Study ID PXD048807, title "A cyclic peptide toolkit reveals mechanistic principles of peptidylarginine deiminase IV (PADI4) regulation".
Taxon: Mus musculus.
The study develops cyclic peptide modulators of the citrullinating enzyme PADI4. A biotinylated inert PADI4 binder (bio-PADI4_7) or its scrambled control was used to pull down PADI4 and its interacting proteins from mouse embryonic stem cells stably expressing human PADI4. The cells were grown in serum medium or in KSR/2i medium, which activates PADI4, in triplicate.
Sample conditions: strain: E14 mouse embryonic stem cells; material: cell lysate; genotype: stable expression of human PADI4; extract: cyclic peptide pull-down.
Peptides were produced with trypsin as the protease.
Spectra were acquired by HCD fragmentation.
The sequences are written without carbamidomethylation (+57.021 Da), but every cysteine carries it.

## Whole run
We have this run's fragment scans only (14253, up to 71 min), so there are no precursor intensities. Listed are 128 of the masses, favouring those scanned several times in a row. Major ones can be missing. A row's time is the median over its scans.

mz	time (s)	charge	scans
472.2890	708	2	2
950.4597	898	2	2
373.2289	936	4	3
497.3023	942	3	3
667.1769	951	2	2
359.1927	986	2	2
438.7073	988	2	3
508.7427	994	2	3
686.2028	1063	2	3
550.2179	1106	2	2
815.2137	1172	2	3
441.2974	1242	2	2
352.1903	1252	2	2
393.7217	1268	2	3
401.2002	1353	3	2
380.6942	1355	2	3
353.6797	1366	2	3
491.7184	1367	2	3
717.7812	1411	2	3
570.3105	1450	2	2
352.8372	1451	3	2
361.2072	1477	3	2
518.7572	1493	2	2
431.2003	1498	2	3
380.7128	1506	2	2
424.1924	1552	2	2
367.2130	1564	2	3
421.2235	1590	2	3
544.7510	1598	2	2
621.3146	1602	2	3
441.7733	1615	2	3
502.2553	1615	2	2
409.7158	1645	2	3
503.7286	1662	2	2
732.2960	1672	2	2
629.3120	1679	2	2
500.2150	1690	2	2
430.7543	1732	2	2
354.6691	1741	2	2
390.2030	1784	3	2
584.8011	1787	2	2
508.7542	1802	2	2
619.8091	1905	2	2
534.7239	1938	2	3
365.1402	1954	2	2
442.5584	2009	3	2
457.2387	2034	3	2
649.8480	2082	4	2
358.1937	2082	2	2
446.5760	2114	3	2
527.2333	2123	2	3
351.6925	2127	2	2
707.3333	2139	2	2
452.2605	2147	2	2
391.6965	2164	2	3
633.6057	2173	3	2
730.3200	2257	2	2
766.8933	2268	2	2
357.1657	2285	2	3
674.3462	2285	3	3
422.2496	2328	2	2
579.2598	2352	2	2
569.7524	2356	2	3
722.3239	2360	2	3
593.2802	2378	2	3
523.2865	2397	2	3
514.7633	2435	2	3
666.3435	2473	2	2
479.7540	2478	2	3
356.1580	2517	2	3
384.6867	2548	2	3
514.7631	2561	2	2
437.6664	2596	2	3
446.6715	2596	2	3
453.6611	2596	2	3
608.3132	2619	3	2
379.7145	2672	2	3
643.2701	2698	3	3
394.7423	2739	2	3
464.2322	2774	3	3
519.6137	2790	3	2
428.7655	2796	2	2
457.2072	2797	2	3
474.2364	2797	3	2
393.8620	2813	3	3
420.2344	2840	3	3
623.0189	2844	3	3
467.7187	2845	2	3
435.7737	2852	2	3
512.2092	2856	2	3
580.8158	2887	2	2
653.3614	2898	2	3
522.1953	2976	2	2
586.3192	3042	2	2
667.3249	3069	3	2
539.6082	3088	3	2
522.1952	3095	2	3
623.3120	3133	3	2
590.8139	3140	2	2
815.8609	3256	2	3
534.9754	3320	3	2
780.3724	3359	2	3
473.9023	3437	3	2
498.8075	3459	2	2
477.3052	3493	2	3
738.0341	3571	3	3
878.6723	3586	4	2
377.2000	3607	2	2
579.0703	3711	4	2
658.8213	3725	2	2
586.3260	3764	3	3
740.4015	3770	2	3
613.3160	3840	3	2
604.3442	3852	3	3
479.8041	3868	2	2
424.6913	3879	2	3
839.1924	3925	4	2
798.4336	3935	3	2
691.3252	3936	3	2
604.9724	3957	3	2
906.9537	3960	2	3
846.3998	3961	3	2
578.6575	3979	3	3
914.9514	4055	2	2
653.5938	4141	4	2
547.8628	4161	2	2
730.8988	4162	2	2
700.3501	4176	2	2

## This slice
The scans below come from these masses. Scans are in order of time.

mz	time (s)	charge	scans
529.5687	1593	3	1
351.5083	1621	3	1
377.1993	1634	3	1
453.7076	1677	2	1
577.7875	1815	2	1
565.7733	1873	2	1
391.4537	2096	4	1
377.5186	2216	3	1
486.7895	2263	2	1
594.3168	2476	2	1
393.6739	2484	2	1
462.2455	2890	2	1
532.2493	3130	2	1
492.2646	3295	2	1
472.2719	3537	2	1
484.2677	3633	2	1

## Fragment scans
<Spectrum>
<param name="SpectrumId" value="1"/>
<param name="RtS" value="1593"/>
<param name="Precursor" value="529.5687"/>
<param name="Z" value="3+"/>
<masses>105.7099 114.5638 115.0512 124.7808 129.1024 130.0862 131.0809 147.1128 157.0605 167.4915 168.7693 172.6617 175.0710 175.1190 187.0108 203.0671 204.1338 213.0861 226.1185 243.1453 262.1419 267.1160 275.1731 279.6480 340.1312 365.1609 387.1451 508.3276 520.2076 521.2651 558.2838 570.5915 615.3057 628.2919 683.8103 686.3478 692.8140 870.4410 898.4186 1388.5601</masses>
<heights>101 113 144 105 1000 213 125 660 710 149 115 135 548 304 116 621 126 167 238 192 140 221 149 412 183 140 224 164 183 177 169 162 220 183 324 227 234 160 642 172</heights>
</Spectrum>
Leading candidate: SDEDNKPDAGPDAAGK [0.99]
Matched peaks: 147.1128 = y1 | 204.1338 = y2 | 275.1731 = y3 | 558.2838 = y6 | 279.6480 = y6++ | 615.3057 = y7 | 686.3478 = y8 | 898.4186 = y10 | 628.2919 = y13++ | 692.8140 = y14++ | 203.0671 = b2 | 129.1024 = y1-H2O | 130.0862 = y1-NH3 | 683.8103 = y14-H2O++ | 175.0710 = a2 | 213.0861 = internal PD | 226.1185 = internal AGP | 243.1453 = internal NK

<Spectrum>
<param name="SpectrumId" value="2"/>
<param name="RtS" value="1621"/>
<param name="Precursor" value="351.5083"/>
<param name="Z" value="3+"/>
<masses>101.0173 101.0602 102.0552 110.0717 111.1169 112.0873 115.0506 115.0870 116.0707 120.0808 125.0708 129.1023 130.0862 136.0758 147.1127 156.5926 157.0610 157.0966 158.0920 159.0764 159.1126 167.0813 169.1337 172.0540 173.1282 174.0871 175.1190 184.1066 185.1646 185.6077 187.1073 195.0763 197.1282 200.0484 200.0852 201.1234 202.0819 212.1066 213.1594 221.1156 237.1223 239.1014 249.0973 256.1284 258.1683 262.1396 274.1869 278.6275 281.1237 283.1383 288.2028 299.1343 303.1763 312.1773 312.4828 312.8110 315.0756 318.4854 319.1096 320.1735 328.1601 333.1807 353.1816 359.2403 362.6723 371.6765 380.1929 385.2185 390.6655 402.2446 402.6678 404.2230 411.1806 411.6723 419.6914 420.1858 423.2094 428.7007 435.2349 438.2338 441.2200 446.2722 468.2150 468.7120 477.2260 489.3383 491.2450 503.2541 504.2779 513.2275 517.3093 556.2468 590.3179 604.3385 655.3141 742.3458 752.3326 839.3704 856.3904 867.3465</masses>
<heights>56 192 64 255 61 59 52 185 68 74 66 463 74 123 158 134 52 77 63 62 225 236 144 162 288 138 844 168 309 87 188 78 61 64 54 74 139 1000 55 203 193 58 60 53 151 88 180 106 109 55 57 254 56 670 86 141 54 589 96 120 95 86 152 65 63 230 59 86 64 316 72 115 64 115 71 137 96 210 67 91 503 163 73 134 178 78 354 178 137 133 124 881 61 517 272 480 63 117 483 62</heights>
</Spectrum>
Leading candidate: VPNSVDEHR [0.99]
Matched peaks: 175.1190 = y1 | 312.1773 = y2 | 156.5926 = y2++ | 441.2200 = y3 | 221.1156 = y3++ | 556.2468 = y4 | 278.6275 = y4++ | 655.3141 = y5 | 328.1601 = y5++ | 742.3458 = y6 | 371.6765 = y6++ | 856.3904 = y7 | 428.7007 = y7++ | 477.2260 = y8++ | 318.4854 = y8+++ | 197.1282 = b2 | 158.0920 = y1-NH3 | 423.2094 = y3-H2O | 212.1066 = y3-H2O++ | 362.6723 = y6-H2O++ | 839.3704 = y7-NH3 | 419.6914 = y7-H2O++ | 420.1858 = y7-NH3++ | 468.2150 = y8-H2O++ | 468.7120 = y8-NH3++ | 380.1929 = b4-H2O | 169.1337 = a2 | 159.1126 = internal SV-CO | 174.0871 = internal NS-CO | 187.1073 = internal SV | 202.0819 = internal NS | 281.1237 = internal PNS-H2O | 299.1343 = internal PNS | 513.2275 = internal PNSVD | 102.0552 = imm(E) | 110.0717 = imm(H) | 112.0873 = imm(R-NH3)

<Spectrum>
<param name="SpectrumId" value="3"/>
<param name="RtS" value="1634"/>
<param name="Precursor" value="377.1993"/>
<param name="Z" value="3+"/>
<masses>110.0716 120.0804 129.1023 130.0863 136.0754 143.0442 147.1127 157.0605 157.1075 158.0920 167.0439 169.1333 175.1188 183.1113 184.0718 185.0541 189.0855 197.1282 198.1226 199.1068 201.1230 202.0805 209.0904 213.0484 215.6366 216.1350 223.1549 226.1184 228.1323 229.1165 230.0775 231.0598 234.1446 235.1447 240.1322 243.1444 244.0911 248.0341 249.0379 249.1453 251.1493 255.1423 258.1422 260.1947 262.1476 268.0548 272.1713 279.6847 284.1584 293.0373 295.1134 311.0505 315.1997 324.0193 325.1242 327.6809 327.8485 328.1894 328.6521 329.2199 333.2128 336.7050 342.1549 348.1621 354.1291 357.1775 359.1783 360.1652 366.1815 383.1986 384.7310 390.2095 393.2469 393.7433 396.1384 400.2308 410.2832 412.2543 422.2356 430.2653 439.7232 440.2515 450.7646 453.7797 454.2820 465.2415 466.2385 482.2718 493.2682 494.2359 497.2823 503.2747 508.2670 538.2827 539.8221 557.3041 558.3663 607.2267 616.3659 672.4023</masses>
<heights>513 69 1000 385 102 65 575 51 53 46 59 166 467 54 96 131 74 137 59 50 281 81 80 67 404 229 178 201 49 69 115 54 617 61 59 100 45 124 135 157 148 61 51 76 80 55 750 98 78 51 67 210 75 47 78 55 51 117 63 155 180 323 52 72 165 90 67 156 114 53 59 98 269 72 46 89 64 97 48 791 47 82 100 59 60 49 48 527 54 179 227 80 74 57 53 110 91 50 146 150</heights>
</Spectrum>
Leading candidate: NDDLNKPVSK [0.99]
Matched peaks: 147.1127 = y1 | 234.1446 = y2 | 333.2128 = y3 | 430.2653 = y4 | 215.6366 = y4++ | 279.6847 = y5++ | 672.4023 = y6 | 336.7050 = y6++ | 393.2469 = y7++ | 450.7646 = y8++ | 230.0775 = b2 | 129.1023 = y1-H2O | 130.0863 = y1-NH3 | 216.1350 = y2-H2O | 315.1997 = y3-H2O | 412.2543 = y4-H2O | 328.1894 = y6-NH3++ | 384.7310 = y7-NH3++ | 213.0484 = b2-NH3 | 342.1549 = b6-NH3++ | 439.7232 = b8-H2O++ | 202.0805 = a2 | 284.1584 = internal PVS

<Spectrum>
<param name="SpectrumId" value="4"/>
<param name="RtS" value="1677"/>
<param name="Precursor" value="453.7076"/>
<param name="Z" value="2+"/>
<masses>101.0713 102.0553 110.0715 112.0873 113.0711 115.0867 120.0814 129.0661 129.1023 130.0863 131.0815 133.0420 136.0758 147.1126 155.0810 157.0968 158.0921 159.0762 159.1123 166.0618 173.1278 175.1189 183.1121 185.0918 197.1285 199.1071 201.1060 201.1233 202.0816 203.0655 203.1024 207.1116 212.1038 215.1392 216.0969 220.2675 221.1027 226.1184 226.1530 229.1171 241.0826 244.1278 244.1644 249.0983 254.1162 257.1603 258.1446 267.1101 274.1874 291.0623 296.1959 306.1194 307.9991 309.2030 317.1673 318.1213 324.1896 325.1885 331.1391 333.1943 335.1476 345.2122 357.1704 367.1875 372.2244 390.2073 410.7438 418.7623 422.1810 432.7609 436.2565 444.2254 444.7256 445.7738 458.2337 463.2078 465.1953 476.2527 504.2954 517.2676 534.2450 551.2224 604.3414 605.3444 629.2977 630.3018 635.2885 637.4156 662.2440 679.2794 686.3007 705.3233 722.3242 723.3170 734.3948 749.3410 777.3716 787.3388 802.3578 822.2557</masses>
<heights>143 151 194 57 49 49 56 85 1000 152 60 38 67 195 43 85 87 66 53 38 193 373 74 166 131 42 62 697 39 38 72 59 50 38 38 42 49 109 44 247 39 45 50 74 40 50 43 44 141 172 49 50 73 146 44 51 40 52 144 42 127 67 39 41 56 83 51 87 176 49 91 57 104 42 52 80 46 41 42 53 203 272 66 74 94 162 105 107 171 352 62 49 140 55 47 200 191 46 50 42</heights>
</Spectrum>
Leading candidate: [Acetyl]-AASTAQCR [0.90]
Matched peaks: 175.1189 = y1 | 335.1476 = y2 | 463.2078 = y3 | 534.2450 = y4 | 635.2885 = y5 | 722.3242 = y6 | 185.0918 = b2 | 158.0921 = y1-NH3 | 318.1213 = y2-NH3 | 254.1162 = b3-H2O | 157.0968 = a2 | 244.1278 = a3 | 101.0713 = imm(Q) | 112.0873 = imm(R-NH3) | 133.0420 = imm(C(cam))

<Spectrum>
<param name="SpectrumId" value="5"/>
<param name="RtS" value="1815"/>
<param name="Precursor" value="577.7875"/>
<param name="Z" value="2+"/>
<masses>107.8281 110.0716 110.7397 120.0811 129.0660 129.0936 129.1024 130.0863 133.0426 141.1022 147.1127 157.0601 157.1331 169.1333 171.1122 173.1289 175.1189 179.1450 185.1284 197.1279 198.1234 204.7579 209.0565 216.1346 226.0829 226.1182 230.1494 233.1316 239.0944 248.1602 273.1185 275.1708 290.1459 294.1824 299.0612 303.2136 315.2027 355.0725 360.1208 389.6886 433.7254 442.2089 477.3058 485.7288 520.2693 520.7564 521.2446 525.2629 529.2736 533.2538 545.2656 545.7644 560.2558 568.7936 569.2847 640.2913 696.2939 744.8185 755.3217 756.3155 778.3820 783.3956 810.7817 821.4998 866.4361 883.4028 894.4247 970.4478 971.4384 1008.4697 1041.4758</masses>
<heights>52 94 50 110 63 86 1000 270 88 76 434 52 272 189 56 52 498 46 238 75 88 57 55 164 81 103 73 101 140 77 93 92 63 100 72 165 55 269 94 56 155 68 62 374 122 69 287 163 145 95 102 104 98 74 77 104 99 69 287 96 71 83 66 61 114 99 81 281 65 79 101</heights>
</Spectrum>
Leading candidate: LASKDDGSSFK [0.99]
Matched peaks: 147.1127 = y1 | 294.1824 = y2 | 525.2629 = y5 | 640.2913 = y6 | 755.3217 = y7 | 883.4028 = y8 | 442.2089 = y8++ | 970.4478 = y9 | 485.7288 = y9++ | 1041.4758 = y10 | 521.2446 = y10++ | 185.1284 = b2 | 1008.4697 = b10 | 129.1024 = y1-H2O | 130.0863 = y1-NH3 | 157.1331 = a2 | 568.7936 = prec-H2O++ | 569.2847 = prec-NH3++ | 120.0811 = imm(F)

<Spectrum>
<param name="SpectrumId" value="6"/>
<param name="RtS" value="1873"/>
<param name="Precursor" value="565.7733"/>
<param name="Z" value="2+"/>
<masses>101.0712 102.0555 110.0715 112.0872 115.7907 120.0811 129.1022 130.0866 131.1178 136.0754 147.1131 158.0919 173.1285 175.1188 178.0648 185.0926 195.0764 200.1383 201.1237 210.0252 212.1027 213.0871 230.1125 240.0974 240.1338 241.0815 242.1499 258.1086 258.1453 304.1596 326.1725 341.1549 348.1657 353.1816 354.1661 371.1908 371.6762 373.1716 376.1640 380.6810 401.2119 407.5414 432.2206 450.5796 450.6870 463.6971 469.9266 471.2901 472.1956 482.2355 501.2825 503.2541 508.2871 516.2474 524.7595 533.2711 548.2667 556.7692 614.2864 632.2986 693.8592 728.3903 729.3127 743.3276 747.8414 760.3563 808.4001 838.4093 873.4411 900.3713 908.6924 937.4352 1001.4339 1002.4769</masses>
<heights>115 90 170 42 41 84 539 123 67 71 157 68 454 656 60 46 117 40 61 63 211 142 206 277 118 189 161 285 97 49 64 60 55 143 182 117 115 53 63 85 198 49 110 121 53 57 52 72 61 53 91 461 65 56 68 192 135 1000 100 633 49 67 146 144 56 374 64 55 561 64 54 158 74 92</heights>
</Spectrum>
Leading candidate: QELQEAQER [0.99]
Matched peaks: 175.1188 = y1 | 304.1596 = y2 | 432.2206 = y3 | 503.2541 = y4 | 632.2986 = y5 | 760.3563 = y6 | 380.6810 = y6++ | 873.4411 = y7 | 1002.4769 = y8 | 258.1086 = b2 | 371.1908 = b3 | 158.0919 = y1-NH3 | 614.2864 = y5-H2O | 743.3276 = y6-NH3 | 371.6762 = y6-H2O++ | 240.0974 = b2-H2O | 241.0815 = b2-NH3 | 353.1816 = b3-H2O | 354.1661 = b3-NH3 | 101.0712 = a1 | 230.1125 = a2 | 556.7692 = prec-H2O++ | 242.1499 = internal LQ | 102.0555 = imm(E) | 112.0872 = imm(R-NH3)

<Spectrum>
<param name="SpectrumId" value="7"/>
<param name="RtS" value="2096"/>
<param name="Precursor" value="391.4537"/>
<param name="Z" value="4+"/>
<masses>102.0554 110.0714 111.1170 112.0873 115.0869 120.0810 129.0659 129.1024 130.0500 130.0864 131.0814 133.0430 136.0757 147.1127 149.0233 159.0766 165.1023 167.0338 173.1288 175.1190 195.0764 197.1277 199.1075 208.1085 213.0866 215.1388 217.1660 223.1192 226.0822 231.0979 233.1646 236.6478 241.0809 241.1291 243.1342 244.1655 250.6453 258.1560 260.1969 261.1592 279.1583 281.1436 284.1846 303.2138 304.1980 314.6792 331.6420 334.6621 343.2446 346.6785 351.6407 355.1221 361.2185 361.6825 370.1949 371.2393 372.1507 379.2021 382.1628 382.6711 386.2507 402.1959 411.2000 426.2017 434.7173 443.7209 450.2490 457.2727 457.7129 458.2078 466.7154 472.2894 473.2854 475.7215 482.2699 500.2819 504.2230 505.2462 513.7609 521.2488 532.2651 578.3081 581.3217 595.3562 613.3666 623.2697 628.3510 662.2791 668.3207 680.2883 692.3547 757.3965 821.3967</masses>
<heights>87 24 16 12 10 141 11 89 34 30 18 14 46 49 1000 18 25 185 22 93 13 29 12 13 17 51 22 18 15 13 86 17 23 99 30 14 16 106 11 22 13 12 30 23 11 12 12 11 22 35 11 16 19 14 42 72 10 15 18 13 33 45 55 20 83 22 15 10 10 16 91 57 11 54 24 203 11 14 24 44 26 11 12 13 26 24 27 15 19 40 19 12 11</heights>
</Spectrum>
Leading candidate: TRLELEENQM[Oxidation]KR [0.99]
Matched peaks: 175.1190 = y1 | 303.2138 = y2 | 450.2490 = y3 | 578.3081 = y4 | 692.3547 = y5 | 346.6785 = y5++ | 821.3967 = y6 | 411.2000 = y6++ | 475.7215 = y7++ | 532.2651 = y8++ | 258.1560 = b2 | 371.2393 = b3 | 500.2819 = b4 | 250.6453 = b4++ | 613.3666 = b5 | 386.2507 = y3-CH4SO | 281.1436 = y4-NH3++ | 628.3510 = y5-CH4SO | 314.6792 = y5-CH4SO++ | 757.3965 = y6-CH4SO | 379.2021 = y6-CH4SO++ | 402.1959 = y6-H2O++ | 443.7209 = y7-CH4SO++ | 466.7154 = y7-H2O++ | 241.1291 = b2-NH3 | 482.2699 = b4-H2O | 595.3562 = b5-H2O | 343.2446 = a3 | 472.2894 = a4 | 372.1507 = internal ENQ | 102.0554 = imm(E) | 112.0873 = imm(R-NH3)

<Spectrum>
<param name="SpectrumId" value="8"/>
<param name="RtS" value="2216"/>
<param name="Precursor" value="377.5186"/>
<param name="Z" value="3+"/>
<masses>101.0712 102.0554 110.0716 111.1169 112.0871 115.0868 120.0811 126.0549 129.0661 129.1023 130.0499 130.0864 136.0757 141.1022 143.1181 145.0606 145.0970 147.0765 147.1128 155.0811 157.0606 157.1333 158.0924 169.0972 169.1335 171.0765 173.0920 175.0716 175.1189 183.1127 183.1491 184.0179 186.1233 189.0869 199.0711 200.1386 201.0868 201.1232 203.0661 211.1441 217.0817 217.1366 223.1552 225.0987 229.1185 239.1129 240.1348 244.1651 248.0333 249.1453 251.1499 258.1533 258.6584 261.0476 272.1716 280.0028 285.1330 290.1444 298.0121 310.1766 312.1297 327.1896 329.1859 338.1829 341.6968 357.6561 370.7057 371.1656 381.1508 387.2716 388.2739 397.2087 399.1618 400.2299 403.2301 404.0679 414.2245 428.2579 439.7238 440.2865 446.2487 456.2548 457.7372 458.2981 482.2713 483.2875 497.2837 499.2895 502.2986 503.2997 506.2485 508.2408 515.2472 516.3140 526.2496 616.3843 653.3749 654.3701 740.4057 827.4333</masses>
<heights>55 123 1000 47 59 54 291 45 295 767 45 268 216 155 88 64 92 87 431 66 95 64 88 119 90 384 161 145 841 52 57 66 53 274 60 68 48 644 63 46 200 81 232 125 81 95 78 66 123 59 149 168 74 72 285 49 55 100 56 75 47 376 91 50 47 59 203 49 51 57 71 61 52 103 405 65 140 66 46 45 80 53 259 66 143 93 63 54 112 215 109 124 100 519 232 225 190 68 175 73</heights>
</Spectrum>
Leading candidate: TDSSSHLLDR [0.99]
Matched peaks: 175.1189 = y1 | 290.1444 = y2 | 403.2301 = y3 | 516.3140 = y4 | 258.6584 = y4++ | 653.3749 = y5 | 327.1896 = y5++ | 740.4057 = y6 | 370.7057 = y6++ | 827.4333 = y7 | 414.2245 = y7++ | 457.7372 = y8++ | 515.2472 = y9++ | 217.0817 = b2 | 158.0924 = y1-NH3 | 499.2895 = y4-NH3 | 506.2485 = y9-H2O++ | 199.0711 = b2-H2O | 189.0869 = a2 | 312.1297 = internal SSH | 338.1829 = internal SHL | 399.1618 = internal SSSH | 110.0716 = imm(H) | 112.0871 = imm(R-NH3)

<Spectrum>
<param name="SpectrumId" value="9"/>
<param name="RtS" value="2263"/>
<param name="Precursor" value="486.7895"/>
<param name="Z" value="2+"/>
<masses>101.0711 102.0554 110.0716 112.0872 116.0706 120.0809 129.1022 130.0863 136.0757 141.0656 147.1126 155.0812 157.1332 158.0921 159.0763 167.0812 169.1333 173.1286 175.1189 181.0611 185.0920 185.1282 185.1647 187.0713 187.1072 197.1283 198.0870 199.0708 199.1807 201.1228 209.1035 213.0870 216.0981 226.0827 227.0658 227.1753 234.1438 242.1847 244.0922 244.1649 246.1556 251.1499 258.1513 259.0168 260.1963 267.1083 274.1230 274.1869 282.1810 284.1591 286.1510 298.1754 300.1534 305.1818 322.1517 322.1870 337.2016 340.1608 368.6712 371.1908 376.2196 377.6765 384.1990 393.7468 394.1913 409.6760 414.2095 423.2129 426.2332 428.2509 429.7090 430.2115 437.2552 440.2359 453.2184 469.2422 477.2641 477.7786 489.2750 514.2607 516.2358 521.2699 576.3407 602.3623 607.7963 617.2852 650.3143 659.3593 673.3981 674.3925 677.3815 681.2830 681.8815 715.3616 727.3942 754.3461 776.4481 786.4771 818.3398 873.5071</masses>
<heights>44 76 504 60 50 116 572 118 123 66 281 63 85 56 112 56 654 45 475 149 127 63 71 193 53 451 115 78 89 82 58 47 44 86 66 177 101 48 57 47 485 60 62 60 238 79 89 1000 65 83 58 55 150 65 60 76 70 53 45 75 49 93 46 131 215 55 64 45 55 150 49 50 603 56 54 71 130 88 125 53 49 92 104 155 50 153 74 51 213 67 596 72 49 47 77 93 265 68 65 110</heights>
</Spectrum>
Leading candidate: VPVTVTAASK [0.90]; alternatively VPSLTQTVK [0.05]
Matched peaks for the leading candidate: 147.1126 = y1 | 234.1438 = y2 | 305.1818 = y3 | 376.2196 = y4 | 477.2641 = y5 | 576.3407 = y6 | 677.3815 = y7 | 776.4481 = y8 | 873.5071 = y9 | 437.2552 = y9++ | 197.1283 = b2 | 129.1022 = y1-H2O | 130.0863 = y1-NH3 | 428.2509 = y9-H2O++ | 169.1333 = a2 | 477.7786 = prec-H2O++ | 298.1754 = internal PVT

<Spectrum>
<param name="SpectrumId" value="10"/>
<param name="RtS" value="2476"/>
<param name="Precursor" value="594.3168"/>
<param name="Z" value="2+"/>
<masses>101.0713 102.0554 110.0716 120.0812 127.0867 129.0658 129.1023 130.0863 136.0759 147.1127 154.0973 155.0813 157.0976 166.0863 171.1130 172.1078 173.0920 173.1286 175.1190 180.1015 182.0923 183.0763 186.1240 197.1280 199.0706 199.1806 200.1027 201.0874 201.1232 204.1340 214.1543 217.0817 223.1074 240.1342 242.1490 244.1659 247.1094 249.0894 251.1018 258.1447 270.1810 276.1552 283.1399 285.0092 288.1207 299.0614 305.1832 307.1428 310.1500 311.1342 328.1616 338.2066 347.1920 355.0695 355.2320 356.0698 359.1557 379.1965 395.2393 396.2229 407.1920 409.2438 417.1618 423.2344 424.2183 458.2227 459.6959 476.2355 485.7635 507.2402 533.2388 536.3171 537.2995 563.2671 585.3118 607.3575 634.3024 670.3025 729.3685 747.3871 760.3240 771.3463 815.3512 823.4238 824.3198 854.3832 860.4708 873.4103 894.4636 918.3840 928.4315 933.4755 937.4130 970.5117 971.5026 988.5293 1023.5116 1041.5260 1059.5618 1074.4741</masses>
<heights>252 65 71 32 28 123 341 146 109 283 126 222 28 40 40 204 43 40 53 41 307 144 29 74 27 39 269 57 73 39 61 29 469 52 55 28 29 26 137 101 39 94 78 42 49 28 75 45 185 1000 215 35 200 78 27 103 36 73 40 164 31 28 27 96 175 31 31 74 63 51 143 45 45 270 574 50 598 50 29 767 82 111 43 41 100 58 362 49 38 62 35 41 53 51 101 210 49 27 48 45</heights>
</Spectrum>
Leading candidate: QAQILASEAEK [0.99]
Matched peaks: 147.1127 = y1 | 276.1552 = y2 | 347.1920 = y3 | 476.2355 = y4 | 563.2671 = y5 | 634.3024 = y6 | 747.3871 = y7 | 860.4708 = y8 | 988.5293 = y9 | 1059.5618 = y10 | 200.1027 = b2 | 328.1616 = b3 | 1041.5260 = b10 | 129.1023 = y1-H2O | 130.0863 = y1-NH3 | 258.1447 = y2-H2O | 458.2227 = y4-H2O | 970.5117 = y9-H2O | 971.5026 = y9-NH3 | 485.7635 = y9-H2O++ | 182.0923 = b2-H2O | 183.0763 = b2-NH3 | 310.1500 = b3-H2O | 311.1342 = b3-NH3 | 423.2344 = b4-H2O | 424.2183 = b4-NH3 | 536.3171 = b5-H2O | 537.2995 = b5-NH3 | 607.3575 = b6-H2O | 823.4238 = b8-H2O | 894.4636 = b9-H2O | 1023.5116 = b10-H2O | 101.0713 = a1 | 172.1078 = a2 | 585.3118 = prec-H2O++ | 173.0920 = internal EA-CO | 199.0706 = internal SE-H2O | 201.0874 = internal EA | 214.1543 = internal QI-CO | 217.0817 = internal SE | 242.1490 = internal QI | 288.1207 = internal ASE | 355.2320 = internal QIL | 359.1557 = internal ASEA | 417.1618 = internal SEAE | 102.0554 = imm(E)

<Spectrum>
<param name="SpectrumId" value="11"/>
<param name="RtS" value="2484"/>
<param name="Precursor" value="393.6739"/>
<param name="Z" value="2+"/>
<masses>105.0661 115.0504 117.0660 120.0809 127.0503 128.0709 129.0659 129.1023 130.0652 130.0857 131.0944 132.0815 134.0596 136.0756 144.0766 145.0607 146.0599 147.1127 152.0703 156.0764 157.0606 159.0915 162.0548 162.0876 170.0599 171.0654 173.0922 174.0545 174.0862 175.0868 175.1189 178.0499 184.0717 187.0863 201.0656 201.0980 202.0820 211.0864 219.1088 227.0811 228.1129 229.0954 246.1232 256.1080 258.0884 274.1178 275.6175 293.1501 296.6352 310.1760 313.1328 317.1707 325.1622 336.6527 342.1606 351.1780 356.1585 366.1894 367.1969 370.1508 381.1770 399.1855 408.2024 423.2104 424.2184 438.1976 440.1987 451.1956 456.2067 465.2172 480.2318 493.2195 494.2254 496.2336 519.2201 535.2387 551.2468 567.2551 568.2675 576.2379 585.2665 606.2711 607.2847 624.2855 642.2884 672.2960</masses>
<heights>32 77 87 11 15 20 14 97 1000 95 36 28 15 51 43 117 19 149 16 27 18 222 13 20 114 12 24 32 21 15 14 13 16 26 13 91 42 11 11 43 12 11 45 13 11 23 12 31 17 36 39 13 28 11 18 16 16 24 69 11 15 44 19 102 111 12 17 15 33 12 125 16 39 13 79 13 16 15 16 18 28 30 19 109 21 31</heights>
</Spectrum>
Leading candidate: NSYSGMK [0.80]
Matched peaks: 147.1127 = y1 | 585.2665 = y5 | 672.2960 = y6 | 336.6527 = y6++ | 202.0820 = b2 | 129.1023 = y1-H2O | 130.0857 = y1-NH3 | 567.2551 = y5-H2O | 184.0717 = b2-H2O | 174.0862 = a2 | 136.0756 = imm(Y)

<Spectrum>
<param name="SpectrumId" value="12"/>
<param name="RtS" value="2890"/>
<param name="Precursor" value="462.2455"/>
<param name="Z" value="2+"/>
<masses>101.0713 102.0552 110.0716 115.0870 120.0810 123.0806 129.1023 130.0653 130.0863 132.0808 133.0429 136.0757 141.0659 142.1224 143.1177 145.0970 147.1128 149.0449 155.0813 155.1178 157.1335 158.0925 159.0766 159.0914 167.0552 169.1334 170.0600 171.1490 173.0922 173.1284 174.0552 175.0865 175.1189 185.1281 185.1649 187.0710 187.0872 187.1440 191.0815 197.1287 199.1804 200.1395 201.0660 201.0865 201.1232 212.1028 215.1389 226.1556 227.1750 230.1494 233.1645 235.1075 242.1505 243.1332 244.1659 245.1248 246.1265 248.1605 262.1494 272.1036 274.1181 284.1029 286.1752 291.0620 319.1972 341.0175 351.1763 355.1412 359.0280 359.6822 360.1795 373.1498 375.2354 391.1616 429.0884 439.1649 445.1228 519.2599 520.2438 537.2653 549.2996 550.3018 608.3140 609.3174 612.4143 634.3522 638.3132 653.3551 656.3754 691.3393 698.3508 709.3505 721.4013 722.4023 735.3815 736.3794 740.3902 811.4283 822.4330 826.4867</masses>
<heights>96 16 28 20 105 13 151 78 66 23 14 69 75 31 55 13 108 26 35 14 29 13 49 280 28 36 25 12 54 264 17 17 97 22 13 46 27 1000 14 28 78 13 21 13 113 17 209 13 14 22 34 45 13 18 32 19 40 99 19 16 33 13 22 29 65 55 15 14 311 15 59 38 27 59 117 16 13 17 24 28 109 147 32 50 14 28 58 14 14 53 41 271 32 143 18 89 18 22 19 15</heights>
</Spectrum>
Leading candidate: TLATW[Dioxidation]ATK [0.90]
Matched peaks: 147.1128 = y1 | 248.1605 = y2 | 319.1972 = y3 | 537.2653 = y4 | 638.3132 = y5 | 709.3505 = y6 | 822.4330 = y7 | 215.1389 = b2 | 286.1752 = b3 | 129.1023 = y1-H2O | 130.0863 = y1-NH3 | 230.1494 = y2-H2O | 519.2599 = y4-H2O | 520.2438 = y4-NH3 | 691.3393 = y6-H2O | 197.1287 = b2-H2O | 187.1440 = a2 | 373.1498 = internal ATW[Dioxidation]-H2O | 391.1616 = internal ATW[Dioxidation] | 159.0914 = imm(W)

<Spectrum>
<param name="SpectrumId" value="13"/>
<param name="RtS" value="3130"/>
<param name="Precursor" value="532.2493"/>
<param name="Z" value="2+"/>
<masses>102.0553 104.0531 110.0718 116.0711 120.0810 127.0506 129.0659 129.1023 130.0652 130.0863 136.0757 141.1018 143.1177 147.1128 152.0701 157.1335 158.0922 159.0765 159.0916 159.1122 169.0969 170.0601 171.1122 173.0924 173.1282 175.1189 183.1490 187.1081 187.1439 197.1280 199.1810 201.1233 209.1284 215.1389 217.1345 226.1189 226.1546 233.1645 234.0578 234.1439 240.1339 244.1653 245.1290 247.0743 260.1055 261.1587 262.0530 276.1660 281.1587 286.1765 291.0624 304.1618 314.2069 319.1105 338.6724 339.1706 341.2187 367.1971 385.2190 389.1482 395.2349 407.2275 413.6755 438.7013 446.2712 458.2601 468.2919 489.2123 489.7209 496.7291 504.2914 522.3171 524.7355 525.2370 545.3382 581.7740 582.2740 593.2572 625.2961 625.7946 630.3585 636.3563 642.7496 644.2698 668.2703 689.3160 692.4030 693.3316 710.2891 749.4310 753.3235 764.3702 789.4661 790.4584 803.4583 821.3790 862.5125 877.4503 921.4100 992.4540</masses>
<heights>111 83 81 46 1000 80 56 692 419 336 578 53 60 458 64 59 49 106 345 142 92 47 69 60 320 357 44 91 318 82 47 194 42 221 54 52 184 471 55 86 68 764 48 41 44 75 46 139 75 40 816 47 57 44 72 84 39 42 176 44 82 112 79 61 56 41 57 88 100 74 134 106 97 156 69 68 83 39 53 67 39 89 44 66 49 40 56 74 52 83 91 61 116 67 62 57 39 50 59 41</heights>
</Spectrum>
Leading candidate: unidentified

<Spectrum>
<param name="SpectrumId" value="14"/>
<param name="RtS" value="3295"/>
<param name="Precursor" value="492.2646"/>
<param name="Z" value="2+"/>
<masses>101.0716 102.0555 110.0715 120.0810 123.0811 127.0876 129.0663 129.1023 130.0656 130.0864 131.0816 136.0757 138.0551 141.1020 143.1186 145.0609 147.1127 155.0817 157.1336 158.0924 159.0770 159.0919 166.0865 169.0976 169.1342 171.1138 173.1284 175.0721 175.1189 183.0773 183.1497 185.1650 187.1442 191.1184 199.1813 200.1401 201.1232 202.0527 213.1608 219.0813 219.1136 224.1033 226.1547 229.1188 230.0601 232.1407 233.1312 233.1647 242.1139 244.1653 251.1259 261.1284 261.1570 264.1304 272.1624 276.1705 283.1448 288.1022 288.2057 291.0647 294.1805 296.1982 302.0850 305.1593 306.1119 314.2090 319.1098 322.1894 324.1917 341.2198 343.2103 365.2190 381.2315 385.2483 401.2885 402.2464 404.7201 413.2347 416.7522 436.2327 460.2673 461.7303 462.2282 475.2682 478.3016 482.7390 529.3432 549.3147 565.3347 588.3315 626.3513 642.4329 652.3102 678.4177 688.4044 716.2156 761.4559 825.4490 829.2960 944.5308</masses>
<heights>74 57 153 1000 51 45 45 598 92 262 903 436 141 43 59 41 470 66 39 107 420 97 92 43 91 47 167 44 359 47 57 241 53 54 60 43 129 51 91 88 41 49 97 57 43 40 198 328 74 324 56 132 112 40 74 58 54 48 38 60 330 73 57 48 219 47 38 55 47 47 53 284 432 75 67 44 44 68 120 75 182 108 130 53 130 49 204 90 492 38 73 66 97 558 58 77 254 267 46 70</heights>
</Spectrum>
Leading candidate: SAM[Oxidation]LSIAFK [0.99]
Matched peaks: 147.1127 = y1 | 294.1805 = y2 | 365.2190 = y3 | 478.3016 = y4 | 565.3347 = y5 | 678.4177 = y6 | 825.4490 = y7 | 413.2347 = y7++ | 159.0770 = b2 | 306.1119 = b3 | 129.1023 = y1-H2O | 130.0864 = y1-NH3 | 276.1705 = y2-H2O | 761.4559 = y7-CH4SO | 381.2315 = y7-CH4SO++ | 404.7201 = y7-NH3++ | 242.1139 = b3-CH4SO | 288.1022 = b3-H2O | 626.3513 = b7-CH4SO | 131.0816 = a2 | 460.2673 = prec-CH4SO++ | 272.1624 = internal SIA | 296.1982 = internal LSI-H2O | 314.2090 = internal LSI | 120.0810 = imm(F)

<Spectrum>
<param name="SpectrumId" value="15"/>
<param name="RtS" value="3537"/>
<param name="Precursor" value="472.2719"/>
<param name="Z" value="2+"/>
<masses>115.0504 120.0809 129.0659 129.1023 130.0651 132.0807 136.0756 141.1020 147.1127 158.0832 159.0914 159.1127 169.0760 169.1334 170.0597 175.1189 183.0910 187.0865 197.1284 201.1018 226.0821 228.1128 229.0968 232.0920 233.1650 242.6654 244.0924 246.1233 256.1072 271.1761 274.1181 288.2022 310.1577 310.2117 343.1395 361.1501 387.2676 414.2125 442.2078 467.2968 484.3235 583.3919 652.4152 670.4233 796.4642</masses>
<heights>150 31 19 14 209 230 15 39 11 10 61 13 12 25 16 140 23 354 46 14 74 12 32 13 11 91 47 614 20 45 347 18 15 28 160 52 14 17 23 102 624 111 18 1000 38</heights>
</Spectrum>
Leading candidate: SWSVPVIR [0.99]
Matched peaks: 175.1189 = y1 | 288.2022 = y2 | 387.2676 = y3 | 484.3235 = y4 | 242.6654 = y4++ | 583.3919 = y5 | 670.4233 = y6 | 274.1181 = b2 | 361.1501 = b3 | 271.1761 = y2-NH3 | 467.2968 = y4-NH3 | 652.4152 = y6-H2O | 256.1072 = b2-H2O | 343.1395 = b3-H2O | 442.2078 = b4-H2O | 246.1233 = a2 | 169.1334 = internal VP-CO | 197.1284 = internal VP | 310.2117 = internal PVI | 159.0914 = imm(W)

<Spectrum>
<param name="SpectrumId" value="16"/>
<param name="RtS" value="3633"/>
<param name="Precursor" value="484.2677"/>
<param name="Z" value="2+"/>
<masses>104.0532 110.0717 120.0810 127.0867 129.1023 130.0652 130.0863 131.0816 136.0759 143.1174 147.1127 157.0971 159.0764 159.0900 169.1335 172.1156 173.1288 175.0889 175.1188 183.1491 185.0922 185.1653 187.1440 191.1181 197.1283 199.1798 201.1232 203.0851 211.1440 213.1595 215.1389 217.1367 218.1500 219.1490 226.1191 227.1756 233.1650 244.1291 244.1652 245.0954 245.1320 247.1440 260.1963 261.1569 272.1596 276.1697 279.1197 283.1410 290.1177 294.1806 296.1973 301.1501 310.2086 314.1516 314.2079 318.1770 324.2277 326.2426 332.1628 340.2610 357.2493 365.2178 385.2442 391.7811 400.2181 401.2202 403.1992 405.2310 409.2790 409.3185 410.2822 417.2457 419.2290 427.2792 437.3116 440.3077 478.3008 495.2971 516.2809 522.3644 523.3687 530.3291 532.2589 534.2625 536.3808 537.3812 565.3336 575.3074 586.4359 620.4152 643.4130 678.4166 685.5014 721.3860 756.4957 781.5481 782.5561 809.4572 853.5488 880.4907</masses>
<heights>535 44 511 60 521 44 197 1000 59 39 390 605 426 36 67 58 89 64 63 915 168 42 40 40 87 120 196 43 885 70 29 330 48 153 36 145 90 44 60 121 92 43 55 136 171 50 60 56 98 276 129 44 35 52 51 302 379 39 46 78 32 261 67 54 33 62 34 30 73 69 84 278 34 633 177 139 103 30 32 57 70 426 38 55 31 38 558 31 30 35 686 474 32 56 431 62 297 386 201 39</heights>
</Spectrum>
Relative to scan 14, this peptide measures about 15.99 Da lighter. Shared peaks include that scan's b2, y1, y2, y3, y4, y5 and y6. Shifted by that mass, divided by the ion's charge: that scan's b3 to 290.1177, y7 to 809.4572, y7++ to 405.2310.
Leading candidate: SAMLSIAFK [0.99]
Matched peaks: 147.1127 = y1 | 294.1806 = y2 | 365.2178 = y3 | 478.3008 = y4 | 565.3336 = y5 | 678.4166 = y6 | 809.4572 = y7 | 405.2310 = y7++ | 880.4907 = y8 | 159.0764 = b2 | 290.1177 = b3 | 403.1992 = b4 | 129.1023 = y1-H2O | 130.0863 = y1-NH3 | 276.1697 = y2-H2O | 131.0816 = a2 | 272.1596 = internal SIA | 296.1973 = internal LSI-H2O | 314.1516 = internal MLS-H2O | 314.2079 = internal LSI | 332.1628 = internal MLS | 385.2442 = internal LSIA | 419.2290 = internal SIAF | 104.0532 = imm(M) | 120.0810 = imm(F)

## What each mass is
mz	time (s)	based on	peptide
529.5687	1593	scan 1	SDEDNKPDAGPDAAGK
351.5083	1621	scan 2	VPNSVDEHR
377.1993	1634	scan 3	NDDLNKPVSK
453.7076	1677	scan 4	[Acetyl]-AASTAQCR
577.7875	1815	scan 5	LASKDDGSSFK
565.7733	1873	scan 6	QELQEAQER
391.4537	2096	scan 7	TRLELEENQM[Oxidation]KR
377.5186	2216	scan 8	TDSSSHLLDR
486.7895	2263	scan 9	VPVTVTAASK
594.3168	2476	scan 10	QAQILASEAEK
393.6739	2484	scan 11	NSYSGMK (uncertain)
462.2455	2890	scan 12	TLATW[Dioxidation]ATK
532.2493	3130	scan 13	no label
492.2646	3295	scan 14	SAM[Oxidation]LSIAFK
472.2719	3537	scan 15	SWSVPVIR
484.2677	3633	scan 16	SAMLSIAFK